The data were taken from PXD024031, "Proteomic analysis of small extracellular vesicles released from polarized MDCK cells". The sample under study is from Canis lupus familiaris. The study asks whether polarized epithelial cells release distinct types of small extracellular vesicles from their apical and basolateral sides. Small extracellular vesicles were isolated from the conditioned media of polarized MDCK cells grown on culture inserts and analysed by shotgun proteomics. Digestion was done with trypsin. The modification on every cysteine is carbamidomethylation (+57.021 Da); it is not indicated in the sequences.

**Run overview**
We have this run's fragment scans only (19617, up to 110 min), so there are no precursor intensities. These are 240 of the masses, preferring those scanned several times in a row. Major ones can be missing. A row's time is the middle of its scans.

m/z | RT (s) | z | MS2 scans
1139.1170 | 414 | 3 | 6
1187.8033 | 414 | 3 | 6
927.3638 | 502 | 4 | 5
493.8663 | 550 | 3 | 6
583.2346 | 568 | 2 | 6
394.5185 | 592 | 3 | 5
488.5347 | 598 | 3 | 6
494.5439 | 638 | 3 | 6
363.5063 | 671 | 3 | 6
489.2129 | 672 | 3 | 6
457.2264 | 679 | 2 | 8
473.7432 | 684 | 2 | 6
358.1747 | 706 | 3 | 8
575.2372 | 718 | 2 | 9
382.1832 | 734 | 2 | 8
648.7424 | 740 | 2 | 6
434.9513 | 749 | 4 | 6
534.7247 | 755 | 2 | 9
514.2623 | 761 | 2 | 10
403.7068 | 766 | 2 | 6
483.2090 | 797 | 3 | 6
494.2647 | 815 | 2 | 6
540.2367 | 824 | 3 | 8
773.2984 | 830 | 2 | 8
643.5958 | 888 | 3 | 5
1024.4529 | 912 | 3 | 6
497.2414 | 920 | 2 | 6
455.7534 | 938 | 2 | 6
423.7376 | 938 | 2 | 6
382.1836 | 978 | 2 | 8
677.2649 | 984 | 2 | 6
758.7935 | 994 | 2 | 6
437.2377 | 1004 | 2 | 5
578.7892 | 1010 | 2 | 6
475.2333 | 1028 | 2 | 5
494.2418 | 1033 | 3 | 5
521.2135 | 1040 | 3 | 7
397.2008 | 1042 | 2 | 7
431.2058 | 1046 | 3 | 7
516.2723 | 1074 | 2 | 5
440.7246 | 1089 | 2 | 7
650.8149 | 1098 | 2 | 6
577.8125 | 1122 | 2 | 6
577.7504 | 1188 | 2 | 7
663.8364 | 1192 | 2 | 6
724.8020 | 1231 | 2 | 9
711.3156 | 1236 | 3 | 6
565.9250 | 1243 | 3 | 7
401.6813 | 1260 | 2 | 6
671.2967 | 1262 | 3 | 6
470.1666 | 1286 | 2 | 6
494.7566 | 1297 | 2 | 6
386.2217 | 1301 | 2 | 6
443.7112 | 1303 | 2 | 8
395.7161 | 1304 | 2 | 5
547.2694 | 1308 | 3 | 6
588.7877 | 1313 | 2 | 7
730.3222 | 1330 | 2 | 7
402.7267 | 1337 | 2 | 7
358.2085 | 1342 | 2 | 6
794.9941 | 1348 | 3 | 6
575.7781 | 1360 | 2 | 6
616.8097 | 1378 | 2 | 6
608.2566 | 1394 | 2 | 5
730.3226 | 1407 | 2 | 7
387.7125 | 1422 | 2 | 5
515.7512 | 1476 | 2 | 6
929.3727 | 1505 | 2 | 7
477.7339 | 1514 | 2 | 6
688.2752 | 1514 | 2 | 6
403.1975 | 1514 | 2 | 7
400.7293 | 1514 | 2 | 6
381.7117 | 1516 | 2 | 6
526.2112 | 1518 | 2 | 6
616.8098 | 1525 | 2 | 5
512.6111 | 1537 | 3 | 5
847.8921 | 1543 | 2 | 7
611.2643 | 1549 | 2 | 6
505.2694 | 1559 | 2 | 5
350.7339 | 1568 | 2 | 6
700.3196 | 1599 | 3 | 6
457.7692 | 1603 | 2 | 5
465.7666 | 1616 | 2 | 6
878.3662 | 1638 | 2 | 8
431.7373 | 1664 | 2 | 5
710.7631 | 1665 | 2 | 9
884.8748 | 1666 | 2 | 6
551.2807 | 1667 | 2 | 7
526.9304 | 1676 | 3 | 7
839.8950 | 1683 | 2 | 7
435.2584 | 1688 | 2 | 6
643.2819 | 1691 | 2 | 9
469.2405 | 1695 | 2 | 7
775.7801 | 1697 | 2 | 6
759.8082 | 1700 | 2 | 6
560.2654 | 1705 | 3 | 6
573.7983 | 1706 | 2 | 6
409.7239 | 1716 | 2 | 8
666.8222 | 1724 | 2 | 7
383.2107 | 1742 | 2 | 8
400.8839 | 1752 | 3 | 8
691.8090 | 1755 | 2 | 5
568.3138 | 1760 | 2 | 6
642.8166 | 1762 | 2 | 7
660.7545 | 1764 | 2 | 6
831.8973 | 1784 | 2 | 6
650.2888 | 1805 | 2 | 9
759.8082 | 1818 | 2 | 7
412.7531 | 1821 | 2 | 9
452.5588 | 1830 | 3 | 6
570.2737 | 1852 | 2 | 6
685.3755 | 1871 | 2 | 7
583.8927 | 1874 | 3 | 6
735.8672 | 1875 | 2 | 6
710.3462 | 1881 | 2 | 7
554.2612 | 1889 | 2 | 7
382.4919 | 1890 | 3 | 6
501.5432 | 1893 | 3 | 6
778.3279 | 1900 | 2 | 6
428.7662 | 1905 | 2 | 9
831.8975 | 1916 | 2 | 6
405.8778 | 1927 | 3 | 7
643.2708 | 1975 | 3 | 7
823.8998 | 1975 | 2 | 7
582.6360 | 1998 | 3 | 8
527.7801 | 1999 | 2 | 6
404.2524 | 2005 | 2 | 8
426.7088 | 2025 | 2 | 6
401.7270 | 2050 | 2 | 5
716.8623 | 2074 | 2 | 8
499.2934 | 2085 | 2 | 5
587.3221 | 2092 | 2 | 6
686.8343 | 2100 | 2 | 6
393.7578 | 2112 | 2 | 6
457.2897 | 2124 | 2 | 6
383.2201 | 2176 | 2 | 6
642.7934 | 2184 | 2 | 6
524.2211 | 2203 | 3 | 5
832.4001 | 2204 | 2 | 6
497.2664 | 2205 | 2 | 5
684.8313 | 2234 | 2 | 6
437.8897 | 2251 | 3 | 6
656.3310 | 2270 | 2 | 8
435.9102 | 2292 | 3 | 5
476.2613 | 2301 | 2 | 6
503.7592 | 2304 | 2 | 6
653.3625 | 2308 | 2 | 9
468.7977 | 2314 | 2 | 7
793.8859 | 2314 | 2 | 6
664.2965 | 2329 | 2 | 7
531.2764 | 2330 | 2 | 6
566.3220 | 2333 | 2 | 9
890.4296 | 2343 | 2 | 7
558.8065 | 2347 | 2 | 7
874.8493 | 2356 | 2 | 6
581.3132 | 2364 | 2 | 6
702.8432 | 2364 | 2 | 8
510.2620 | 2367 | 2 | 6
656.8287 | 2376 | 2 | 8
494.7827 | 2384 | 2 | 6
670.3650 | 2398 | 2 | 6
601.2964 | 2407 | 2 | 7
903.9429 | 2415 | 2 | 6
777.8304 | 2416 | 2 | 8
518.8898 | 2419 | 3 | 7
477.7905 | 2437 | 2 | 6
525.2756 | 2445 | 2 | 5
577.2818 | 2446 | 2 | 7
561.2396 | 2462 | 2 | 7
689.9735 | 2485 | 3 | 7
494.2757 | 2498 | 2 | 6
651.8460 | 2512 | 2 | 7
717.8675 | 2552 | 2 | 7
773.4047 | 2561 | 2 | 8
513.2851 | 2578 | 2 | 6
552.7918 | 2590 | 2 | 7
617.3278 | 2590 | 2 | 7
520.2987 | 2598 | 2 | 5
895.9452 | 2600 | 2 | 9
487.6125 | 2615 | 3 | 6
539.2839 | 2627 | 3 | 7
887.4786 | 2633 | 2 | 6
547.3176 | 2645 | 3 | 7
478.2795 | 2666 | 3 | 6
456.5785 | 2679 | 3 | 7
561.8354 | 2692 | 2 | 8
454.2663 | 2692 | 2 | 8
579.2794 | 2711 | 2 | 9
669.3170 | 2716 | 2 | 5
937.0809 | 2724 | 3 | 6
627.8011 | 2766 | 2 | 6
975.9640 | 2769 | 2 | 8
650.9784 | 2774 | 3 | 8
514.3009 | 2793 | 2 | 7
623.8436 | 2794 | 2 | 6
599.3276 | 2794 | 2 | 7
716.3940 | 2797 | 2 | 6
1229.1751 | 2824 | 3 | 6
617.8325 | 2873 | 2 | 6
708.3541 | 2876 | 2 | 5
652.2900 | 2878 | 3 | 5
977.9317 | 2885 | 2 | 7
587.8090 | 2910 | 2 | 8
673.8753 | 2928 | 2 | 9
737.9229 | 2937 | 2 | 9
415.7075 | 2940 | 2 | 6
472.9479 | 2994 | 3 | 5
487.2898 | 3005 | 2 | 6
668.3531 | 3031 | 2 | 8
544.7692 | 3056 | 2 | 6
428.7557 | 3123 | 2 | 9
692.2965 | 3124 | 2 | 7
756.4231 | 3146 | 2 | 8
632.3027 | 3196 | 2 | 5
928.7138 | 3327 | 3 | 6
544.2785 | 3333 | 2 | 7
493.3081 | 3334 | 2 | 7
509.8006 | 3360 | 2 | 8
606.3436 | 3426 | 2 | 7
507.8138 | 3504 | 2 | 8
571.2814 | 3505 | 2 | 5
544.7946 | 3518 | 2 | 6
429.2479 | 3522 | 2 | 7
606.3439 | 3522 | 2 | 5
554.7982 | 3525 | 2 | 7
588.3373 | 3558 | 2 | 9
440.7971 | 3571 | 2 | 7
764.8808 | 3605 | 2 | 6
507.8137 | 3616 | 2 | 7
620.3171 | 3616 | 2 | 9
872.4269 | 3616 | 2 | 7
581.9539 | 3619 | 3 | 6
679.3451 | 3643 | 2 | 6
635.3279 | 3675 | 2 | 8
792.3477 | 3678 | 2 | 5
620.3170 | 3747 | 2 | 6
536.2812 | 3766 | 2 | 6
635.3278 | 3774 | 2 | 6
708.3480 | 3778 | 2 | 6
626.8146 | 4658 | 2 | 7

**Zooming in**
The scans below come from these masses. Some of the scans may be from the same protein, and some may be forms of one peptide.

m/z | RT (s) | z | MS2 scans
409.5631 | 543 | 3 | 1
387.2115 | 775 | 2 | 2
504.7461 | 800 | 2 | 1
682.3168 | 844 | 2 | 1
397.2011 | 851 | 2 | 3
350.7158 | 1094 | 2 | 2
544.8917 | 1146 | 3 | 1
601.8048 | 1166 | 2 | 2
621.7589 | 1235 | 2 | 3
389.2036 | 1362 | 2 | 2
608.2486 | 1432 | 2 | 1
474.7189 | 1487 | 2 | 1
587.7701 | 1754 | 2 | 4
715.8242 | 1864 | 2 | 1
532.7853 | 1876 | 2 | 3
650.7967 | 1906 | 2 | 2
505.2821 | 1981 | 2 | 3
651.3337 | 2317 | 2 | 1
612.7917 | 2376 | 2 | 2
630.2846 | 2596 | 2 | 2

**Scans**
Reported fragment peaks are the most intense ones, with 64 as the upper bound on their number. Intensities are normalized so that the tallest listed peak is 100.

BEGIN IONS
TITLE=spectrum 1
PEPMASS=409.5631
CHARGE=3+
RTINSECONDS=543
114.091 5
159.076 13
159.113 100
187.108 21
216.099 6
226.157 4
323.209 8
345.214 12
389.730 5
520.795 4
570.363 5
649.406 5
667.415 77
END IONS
Top candidate: SVASSQPPKPTK (prob. 90%)
From: Tight junction protein 1 (TJP1, O97758)
What each peak is: {"159.08": "internal AS", "159.11": "a2", "187.11": "b2", "216.10": "internal SQ", "226.16": "internal PK", "323.21": "internal PPK", "345.21": "y3", "389.73": "y7-NH3^2", "520.80": "y10^2", "570.36": "y5", "649.41": "y6-H2O", "667.42": "y6"}

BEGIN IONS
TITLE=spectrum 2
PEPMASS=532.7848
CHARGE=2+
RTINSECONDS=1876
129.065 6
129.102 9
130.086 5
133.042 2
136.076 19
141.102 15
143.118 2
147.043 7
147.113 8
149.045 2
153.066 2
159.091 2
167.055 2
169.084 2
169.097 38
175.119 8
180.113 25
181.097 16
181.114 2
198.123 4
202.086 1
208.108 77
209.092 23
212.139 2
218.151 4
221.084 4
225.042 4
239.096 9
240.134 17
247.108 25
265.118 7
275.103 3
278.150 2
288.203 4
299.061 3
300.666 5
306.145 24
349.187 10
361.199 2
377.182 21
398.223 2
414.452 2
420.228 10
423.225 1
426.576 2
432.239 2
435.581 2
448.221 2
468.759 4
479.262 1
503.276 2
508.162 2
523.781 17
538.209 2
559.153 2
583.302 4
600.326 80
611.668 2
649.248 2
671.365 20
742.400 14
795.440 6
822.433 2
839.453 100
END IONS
Top candidate: QPPAAPAAWR (prob. 99%)
From: Lysyl oxidase homolog (LOX, A0A8C0Q980)
What each peak is: {"141.10": "internal PA-CO", "159.09": "immonium W", "169.10": "internal PA", "175.12": "y1", "198.12": "a2", "208.11": "b2-H2O", "209.09": "b2-NH3", "240.13": "internal PAA", "300.67": "y5^2", "306.15": "b3-NH3", "361.20": "y2", "377.18": "b4-NH3", "420.23": "y8^2", "432.24": "y3", "448.22": "b5-NH3", "468.76": "y9^2", "479.26": "internal PAAPAA", "503.28": "y4", "523.78": "prec-H2O^2", "583.30": "y5-NH3", "600.33": "y5", "671.37": "y6", "742.40": "y7", "822.43": "y8-NH3", "839.45": "y8"}

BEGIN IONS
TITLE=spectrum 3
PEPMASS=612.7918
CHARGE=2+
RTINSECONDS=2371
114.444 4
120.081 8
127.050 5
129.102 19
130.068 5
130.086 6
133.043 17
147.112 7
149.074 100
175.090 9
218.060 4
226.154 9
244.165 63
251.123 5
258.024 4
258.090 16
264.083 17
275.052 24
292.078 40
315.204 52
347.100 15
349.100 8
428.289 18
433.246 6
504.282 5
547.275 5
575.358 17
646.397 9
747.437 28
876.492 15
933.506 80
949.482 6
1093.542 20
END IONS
Top candidate: MCGETAFIAPK (prob. 99%)
From: Bifunctional phosphoribosylaminoimidazole carboxylase/phosphoribosylaminoimidazole succinocarboxamide synthetase (CRACD, A0A8C0SWT6)
What each peak is: {"120.08": "immonium F", "129.10": "y1-H2O", "130.09": "y1-NH3", "133.04": "immonium C(cam)", "147.11": "y1", "218.06": "internal CG", "226.15": "y2-H2O", "244.17": "y2", "264.08": "a2", "292.08": "b2", "315.20": "y3", "347.10": "internal CGE", "349.10": "b3", "428.29": "y4", "433.25": "internal TAFI", "547.28": "y10^2", "575.36": "y5", "646.40": "y6", "747.44": "y7", "876.49": "y8", "933.51": "y9", "1093.54": "y10"}

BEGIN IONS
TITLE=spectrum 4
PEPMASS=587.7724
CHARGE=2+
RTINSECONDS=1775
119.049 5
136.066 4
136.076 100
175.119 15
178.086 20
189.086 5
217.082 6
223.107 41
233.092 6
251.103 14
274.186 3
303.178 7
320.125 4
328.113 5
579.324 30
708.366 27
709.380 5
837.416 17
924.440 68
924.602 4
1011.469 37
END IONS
Top candidate: YSSEEYLQR (prob. 99%)
From: Pro-cathepsin H (A0A8C0RUZ6)
What each peak is: {"136.08": "immonium Y", "175.12": "y1", "189.09": "internal SE-CO", "217.08": "internal SE", "223.11": "a2", "233.09": "b2-H2O", "251.10": "b2", "303.18": "y2", "320.13": "b3-H2O", "579.32": "y4", "708.37": "y5", "837.42": "y6", "924.44": "y7", "1011.47": "y8"}

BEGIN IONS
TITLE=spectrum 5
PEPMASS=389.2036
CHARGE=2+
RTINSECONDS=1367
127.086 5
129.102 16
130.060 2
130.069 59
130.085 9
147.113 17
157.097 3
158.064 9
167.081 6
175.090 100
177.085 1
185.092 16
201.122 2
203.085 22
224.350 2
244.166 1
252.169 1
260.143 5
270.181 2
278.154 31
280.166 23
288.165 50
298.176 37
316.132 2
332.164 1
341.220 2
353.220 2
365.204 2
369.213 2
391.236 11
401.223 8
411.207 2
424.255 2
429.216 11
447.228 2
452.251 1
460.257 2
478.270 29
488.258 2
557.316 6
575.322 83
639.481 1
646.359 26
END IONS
Top candidate: MAPSIMK (prob. 99%)
From: PDZ domain-containing protein (A0A8C0N9C7)
What each peak is: {"129.10": "y1-H2O", "130.09": "y1-NH3", "147.11": "y1", "157.10": "internal PS-CO", "167.08": "internal PS-H2O", "175.09": "a2", "185.09": "internal PS", "201.12": "internal SI", "203.09": "b2", "260.14": "y2-H2O", "278.15": "y2", "280.17": "internal PSI-H2O", "288.17": "y5^2", "298.18": "internal PSI", "332.16": "internal SIM", "369.21": "internal APSI", "391.24": "y3", "429.22": "internal PSIM", "460.26": "y4-H2O", "478.27": "y4", "557.32": "y5-H2O", "575.32": "y5", "646.36": "y6"}

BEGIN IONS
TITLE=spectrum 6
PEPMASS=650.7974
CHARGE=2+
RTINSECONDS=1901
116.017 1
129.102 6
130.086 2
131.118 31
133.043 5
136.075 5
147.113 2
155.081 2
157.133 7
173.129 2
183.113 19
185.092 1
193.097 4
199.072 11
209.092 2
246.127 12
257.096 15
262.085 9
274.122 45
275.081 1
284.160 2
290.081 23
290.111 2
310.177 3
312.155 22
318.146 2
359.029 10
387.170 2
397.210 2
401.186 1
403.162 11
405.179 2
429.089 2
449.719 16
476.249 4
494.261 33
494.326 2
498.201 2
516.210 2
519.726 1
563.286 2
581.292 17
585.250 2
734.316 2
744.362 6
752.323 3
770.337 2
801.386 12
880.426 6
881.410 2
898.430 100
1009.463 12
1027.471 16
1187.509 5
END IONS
Top candidate: ICEPGYSPSYK (prob. 99%)
From: Cathepsin B (A0A8C0TG06)
What each peak is: {"129.10": "y1-H2O", "130.09": "y1-NH3", "133.04": "immonium C(cam)", "136.08": "immonium Y", "147.11": "y1", "155.08": "internal PG", "185.09": "internal SP", "246.13": "a2", "262.09": "internal CE-CO", "274.12": "b2", "290.08": "internal CE", "310.18": "y2", "318.15": "internal PGY", "397.21": "y3", "401.19": "y7^2", "403.16": "b3", "405.18": "internal PGYS", "449.72": "y8^2", "476.25": "y4-H2O", "494.26": "y4", "563.29": "y5-H2O", "581.29": "y5", "585.25": "y10-H2O^2", "744.36": "y6", "801.39": "y7", "880.43": "y8-H2O", "881.41": "y8-NH3", "898.43": "y8", "1009.46": "y9-H2O", "1027.47": "y9", "1187.51": "y10"}

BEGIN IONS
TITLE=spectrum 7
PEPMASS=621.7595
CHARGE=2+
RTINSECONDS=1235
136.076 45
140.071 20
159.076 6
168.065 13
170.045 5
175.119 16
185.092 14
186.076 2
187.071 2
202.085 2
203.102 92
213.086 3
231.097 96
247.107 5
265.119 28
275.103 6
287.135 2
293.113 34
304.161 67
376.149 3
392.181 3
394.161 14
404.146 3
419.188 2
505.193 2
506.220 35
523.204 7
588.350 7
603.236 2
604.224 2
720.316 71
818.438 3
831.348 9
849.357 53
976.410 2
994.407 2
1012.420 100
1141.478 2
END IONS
Top candidate: TEYEVDSDER (prob. 99%)
From: Basigin (BSG, A0A8P0PQH6)
What each peak is: {"136.08": "immonium Y", "175.12": "y1", "203.10": "a2", "213.09": "b2-H2O", "231.10": "b2", "265.12": "internal EY-CO", "275.10": "internal EY-H2O", "287.14": "y2-NH3", "293.11": "internal EY", "304.16": "y2", "376.15": "b3-H2O", "392.18": "internal YEV", "394.16": "b3", "419.19": "y3", "505.19": "b4-H2O", "506.22": "y4", "523.20": "b4", "603.24": "y5-H2O", "604.22": "y5-NH3", "720.32": "y6", "831.35": "y7-H2O", "849.36": "y7", "994.41": "y8-H2O", "1012.42": "y8"}

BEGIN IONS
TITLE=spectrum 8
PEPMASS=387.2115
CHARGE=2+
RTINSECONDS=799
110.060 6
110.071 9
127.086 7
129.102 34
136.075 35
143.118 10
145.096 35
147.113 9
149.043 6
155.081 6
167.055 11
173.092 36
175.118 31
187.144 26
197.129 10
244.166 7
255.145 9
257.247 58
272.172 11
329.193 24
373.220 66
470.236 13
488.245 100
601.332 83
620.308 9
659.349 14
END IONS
Top candidate: ATIDTPR (prob. 99%)
From: Arrestin domain-containing protein 1 (ARRDC1, A0A8C0RDZ2)
What each peak is: {"145.10": "a2", "155.08": "b2-H2O", "173.09": "b2", "175.12": "y1", "255.15": "y2-NH3", "272.17": "y2", "373.22": "y3", "470.24": "y4-H2O", "488.25": "y4", "601.33": "y5"}

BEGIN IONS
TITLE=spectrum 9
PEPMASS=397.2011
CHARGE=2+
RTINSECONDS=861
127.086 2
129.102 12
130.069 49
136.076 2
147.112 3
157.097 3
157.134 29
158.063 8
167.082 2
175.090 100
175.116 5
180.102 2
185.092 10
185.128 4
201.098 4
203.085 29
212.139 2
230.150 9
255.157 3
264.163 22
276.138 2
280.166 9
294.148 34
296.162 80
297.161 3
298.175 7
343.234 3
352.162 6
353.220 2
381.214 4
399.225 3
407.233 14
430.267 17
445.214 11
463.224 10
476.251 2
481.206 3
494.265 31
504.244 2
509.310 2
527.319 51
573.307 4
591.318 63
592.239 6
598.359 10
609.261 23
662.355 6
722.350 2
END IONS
Against scan 5, this peptide measures about 16.00 Da heavier. The peaks in common include scan 5's b2 and y1. Shifted by that mass, divided by the ion's charge: that scan's y2 to 294.15, y3 to 407.23, y4 to 494.27, y5 to 591.32, y5^2 to 296.16.
Top candidate: MAPSIM(ox)K (prob. 99%)
From: PDZ domain-containing protein (A0A8C0N9C7)
What each peak is: {"129.10": "y1-H2O", "147.11": "y1", "157.10": "internal PS-CO", "167.08": "internal PS-H2O", "175.09": "a2", "185.09": "internal PS", "203.09": "b2", "230.15": "y2-CH4SO", "264.16": "y5-CH4SO^2", "276.14": "y2-H2O", "280.17": "internal PSI-H2O", "294.15": "y2", "296.16": "y5^2", "298.18": "internal PSI", "343.23": "y3-CH4SO", "407.23": "y3", "430.27": "y4-CH4SO", "445.21": "internal PSIM(ox)", "476.25": "y4-H2O", "494.27": "y4", "527.32": "y5-CH4SO", "573.31": "y5-H2O", "591.32": "y5", "598.36": "y6-CH4SO", "662.36": "y6"}

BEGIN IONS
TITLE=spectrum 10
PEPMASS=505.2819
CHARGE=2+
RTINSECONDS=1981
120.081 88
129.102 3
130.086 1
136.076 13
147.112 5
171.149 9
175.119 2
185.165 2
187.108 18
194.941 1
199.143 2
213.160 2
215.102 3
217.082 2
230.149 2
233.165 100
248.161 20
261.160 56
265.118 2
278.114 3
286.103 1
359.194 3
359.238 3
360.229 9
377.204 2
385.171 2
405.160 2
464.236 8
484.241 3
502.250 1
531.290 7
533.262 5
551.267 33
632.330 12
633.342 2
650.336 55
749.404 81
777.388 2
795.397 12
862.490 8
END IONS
Top candidate: FLVVSSETK (prob. 99%)
From: Basigin (BSG, A0A8P0PQH6)
What each peak is: {"120.08": "immonium F", "129.10": "y1-H2O", "130.09": "y1-NH3", "147.11": "y1", "171.15": "internal VV-CO", "185.17": "internal LV-CO", "187.11": "internal VS", "199.14": "internal VV", "213.16": "internal LV", "217.08": "internal SE", "230.15": "y2-H2O", "233.17": "a2", "248.16": "y2", "261.16": "b2", "359.19": "y3-H2O", "360.23": "b3", "377.20": "y3", "405.16": "internal SSET", "464.24": "y4", "533.26": "y5-H2O", "551.27": "y5", "632.33": "y6-H2O", "650.34": "y6", "749.40": "y7", "862.49": "y8"}

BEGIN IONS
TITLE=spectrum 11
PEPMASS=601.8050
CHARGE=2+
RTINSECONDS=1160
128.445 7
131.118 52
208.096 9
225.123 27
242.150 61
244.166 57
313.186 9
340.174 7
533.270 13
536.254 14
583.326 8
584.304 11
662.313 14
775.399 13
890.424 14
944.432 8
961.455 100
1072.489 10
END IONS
Top candidate: LQADIENQSGK (prob. 99%)
From: Arrestin domain-containing protein 1 (ARRDC1, A0A8C0RDZ2)
What each peak is: {"225.12": "b2-NH3", "242.15": "b2", "313.19": "b3", "533.27": "y5", "536.25": "y10-H2O^2", "662.31": "y6", "775.40": "y7", "890.42": "y8", "944.43": "y9-NH3", "961.46": "y9", "1072.49": "y10-NH3"}

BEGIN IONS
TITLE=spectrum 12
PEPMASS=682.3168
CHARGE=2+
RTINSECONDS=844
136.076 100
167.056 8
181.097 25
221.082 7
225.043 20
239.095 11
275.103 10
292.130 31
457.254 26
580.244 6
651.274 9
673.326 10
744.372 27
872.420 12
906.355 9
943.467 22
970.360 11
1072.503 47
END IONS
Top candidate: YQEAQASEGPQR (prob. 99%)
From: Drebrin-like protein (A0A8C0TPY9)
What each peak is: {"136.08": "immonium Y", "275.10": "b2-NH3", "292.13": "b2", "457.25": "y4", "673.33": "y6", "744.37": "y7", "872.42": "y8", "943.47": "y9", "1072.50": "y10"}

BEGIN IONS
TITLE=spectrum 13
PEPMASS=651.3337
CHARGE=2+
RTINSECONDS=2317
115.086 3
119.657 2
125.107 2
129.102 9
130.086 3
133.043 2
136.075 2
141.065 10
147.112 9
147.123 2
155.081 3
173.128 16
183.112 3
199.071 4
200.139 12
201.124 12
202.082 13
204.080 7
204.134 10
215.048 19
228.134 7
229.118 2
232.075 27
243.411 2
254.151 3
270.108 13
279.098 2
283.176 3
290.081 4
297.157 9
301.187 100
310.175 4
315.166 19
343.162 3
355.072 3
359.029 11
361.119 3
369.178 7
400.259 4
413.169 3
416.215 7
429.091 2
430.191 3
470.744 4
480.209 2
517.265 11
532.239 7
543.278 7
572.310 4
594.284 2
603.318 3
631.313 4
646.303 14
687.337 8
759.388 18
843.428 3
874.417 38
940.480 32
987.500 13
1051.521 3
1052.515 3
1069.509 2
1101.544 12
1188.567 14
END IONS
Top candidate: ISNLDLETDPGK (prob. 99%)
From: Basigin (BSG, A0A8P0PQH6)
What each peak is: {"129.10": "y1-H2O", "130.09": "y1-NH3", "147.11": "y1", "155.08": "internal PG", "173.13": "a2", "183.11": "b2-H2O", "200.14": "internal NL-CO", "201.12": "b2", "202.08": "internal SN", "204.13": "y2", "228.13": "internal NL", "229.12": "internal LD", "270.11": "internal DPG", "283.18": "y3-H2O", "297.16": "b3-H2O", "301.19": "y3", "315.17": "b3", "343.16": "internal NLD", "416.22": "y4", "430.19": "internal SNLD", "517.27": "y5", "543.28": "b5", "646.30": "y6", "759.39": "y7", "874.42": "y8", "987.50": "y9", "1101.54": "y10", "1188.57": "y11"}
Likely co-fragmented peptide: ACEPGVDYVYK, charge 2, m/z 650.80; its peaks: b2 232.08, y2 310.18, b3 361.12, y4 572.31, y5 687.34, y7 843.43, y8 940.48

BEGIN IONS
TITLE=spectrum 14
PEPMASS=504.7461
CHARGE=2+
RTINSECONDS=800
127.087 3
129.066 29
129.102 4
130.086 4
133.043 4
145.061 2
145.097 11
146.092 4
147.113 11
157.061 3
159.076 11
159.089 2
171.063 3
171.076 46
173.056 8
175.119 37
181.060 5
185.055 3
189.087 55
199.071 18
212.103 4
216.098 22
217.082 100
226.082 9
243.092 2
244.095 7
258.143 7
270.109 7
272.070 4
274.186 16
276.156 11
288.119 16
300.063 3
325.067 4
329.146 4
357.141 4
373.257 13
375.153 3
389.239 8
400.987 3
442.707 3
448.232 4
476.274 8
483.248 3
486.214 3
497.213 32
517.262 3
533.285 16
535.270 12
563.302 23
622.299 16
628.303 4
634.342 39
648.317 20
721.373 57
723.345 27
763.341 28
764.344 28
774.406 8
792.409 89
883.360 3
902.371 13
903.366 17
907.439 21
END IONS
Top candidate: TDASASSLEK (prob. 99%)
From: Pro-cathepsin H (A0A8C0RUZ6)
What each peak is: {"129.10": "y1-H2O", "130.09": "y1-NH3", "147.11": "y1", "159.08": "internal AS", "189.09": "a2", "199.07": "b2-H2O", "217.08": "b2", "258.14": "y2-H2O", "270.11": "b3-H2O", "276.16": "y2", "288.12": "b3", "357.14": "b4-H2O", "375.15": "b4", "389.24": "y3", "476.27": "y4", "563.30": "y5", "634.34": "y6", "721.37": "y7", "774.41": "y8-H2O", "792.41": "y8", "907.44": "y9"}

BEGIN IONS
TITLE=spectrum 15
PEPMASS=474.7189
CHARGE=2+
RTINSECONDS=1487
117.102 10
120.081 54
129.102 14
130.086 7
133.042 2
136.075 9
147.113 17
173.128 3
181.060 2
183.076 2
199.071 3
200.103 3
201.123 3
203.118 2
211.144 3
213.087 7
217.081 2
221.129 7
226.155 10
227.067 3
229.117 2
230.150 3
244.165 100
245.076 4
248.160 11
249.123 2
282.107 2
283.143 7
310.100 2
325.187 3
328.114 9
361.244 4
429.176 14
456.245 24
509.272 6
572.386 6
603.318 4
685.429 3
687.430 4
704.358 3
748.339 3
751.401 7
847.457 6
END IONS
Top candidate: EDTFPDPK (prob. 99%)
From: Basigin (BSG, A0A8P0PQH6)
What each peak is: {"120.08": "immonium F", "129.10": "y1-H2O", "130.09": "y1-NH3", "147.11": "y1", "213.09": "internal PD", "217.08": "a2", "221.13": "internal TF-CO", "226.16": "y2-H2O", "227.07": "b2-H2O", "244.17": "y2", "245.08": "b2", "249.12": "internal TF", "328.11": "b3-H2O", "456.25": "y4", "603.32": "y5", "704.36": "y6"}

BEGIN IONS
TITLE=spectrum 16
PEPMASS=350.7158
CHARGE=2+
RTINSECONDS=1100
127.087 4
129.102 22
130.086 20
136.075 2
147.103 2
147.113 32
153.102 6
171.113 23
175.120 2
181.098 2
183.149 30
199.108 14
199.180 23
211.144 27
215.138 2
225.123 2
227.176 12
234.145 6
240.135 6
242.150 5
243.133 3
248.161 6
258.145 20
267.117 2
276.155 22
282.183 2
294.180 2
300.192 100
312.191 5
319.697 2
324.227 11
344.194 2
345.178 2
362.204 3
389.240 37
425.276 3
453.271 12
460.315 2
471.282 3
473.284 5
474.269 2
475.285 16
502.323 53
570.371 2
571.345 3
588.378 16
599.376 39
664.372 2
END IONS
Top candidate: no reliable match

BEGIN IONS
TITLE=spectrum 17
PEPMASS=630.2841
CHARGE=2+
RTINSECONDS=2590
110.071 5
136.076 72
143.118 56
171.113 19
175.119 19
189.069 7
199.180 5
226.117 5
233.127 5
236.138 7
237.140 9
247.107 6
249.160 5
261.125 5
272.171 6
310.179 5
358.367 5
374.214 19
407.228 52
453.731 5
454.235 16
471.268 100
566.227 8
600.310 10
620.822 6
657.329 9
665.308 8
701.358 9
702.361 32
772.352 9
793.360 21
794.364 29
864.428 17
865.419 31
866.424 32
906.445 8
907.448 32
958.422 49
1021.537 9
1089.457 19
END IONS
Top candidate: GIMGEDSYPYK (prob. 99%)
From: Pro-cathepsin H (A0A8C0RUZ6)
What each peak is: {"136.08": "immonium Y", "143.12": "a2", "171.11": "b2", "310.18": "y2", "407.23": "y3", "657.33": "y5", "772.35": "y6", "958.42": "y8", "1089.46": "y9"}

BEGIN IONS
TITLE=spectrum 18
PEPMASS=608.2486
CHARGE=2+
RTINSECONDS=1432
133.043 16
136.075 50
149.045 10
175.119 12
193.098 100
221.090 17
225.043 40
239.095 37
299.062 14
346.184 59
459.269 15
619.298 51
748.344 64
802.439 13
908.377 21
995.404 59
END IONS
Top candidate: GYSCECLGGGR (prob. 99%)
From: 14 kDa phosphohistidine phosphatase (PHPT1, A0A8C0SLX4)
What each peak is: {"133.04": "immonium C(cam)", "136.08": "immonium Y", "175.12": "y1", "193.10": "a2", "221.09": "b2", "346.18": "y4", "459.27": "y5", "619.30": "y6", "748.34": "y7", "908.38": "y8", "995.40": "y9"}

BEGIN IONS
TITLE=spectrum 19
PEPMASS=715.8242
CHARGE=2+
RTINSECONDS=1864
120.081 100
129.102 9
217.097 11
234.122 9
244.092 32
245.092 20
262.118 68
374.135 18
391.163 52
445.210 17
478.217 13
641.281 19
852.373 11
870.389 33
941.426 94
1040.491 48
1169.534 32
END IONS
Top candidate: FNEVATQYSEDK (prob. 99%)
From: Peptidyl-prolyl cis-trans isomerase (A0A8C0RP48)
What each peak is: {"120.08": "immonium F", "129.10": "y1-H2O", "234.12": "a2", "244.09": "internal NE", "245.09": "b2-NH3", "262.12": "b2", "374.14": "b3-NH3", "391.16": "b3", "478.22": "y4", "641.28": "y5", "852.37": "y7-H2O", "870.39": "y7", "941.43": "y8", "1040.49": "y9"}

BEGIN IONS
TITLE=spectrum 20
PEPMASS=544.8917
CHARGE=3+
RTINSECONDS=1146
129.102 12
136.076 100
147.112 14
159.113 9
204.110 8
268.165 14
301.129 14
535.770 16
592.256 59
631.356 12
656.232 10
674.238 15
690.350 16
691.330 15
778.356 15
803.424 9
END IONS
Top candidate: HYGCSSYSVSDNEK (prob. 90%)
From: Cathepsin B (A0A8C0TG06)
What each peak is: {"129.10": "y1-H2O", "136.08": "immonium Y", "147.11": "y1", "301.13": "b2", "592.26": "y5", "674.24": "b6-H2O", "691.33": "y6", "778.36": "y7"}

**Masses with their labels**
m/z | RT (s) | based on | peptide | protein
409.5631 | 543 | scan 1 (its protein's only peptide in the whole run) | SVASSQPPKPTK | TJP1 (rests on one peptide)
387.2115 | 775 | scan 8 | ATIDTPR | ARRDC1
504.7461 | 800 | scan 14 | TDASASSLEK | Pro-cathepsin H (A0A8C0RUZ6)
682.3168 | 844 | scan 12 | YQEAQASEGPQR | Drebrin-like protein (A0A8C0TPY9)
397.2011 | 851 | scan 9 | MAPSIM(ox)K | PDZ domain-containing protein (A0A8C0N9C7)
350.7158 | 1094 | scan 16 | unlabelled | -
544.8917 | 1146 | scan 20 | HYGCSSYSVSDNEK | Cathepsin B (A0A8C0TG06)
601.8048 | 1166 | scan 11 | LQADIENQSGK | ARRDC1
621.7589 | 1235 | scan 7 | TEYEVDSDER | BSG
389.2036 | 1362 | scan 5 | MAPSIMK | PDZ domain-containing protein (A0A8C0N9C7)
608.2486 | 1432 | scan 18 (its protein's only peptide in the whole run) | GYSCECLGGGR | PHPT1 (rests on one peptide)
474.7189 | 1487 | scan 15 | EDTFPDPK | BSG
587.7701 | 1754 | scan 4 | YSSEEYLQR | Pro-cathepsin H (A0A8C0RUZ6)
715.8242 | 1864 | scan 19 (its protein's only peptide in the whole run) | FNEVATQYSEDK | Peptidyl-prolyl cis-trans isomerase (A0A8C0RP48) (rests on one peptide)
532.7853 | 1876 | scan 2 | QPPAAPAAWR | LOX
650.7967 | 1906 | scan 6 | ICEPGYSPSYK | Cathepsin B (A0A8C0TG06)
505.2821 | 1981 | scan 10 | FLVVSSETK | BSG
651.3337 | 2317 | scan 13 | ISNLDLETDPGK | BSG
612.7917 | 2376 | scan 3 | MCGETAFIAPK | CRACD
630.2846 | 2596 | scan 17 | GIMGEDSYPYK | Pro-cathepsin H (A0A8C0RUZ6)

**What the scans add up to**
- Scans 4, 14 and 17: 3 peptides of Pro-cathepsin H (A0A8C0RUZ6). These scans cover residues 23-32, 46-54 and 198-208 of its 385 residues.
- Scans 6 and 20: 2 peptides of Cathepsin B (A0A8C0TG06). These scans cover residues 275-285 and 289-302 of its 425 residues.
- Scans 7, 10, 13 and 15: 4 peptides of Basigin (BSG, A0A8P0PQH6). These scans cover residues 64-81, 158-166 and 171-182 of its 317 residues.
- Scans 8 and 11: 2 peptides of Arrestin domain-containing protein 1 (ARRDC1, A0A8C0RDZ2). These scans cover residues 113-119 and 185-195 of its 431 residues.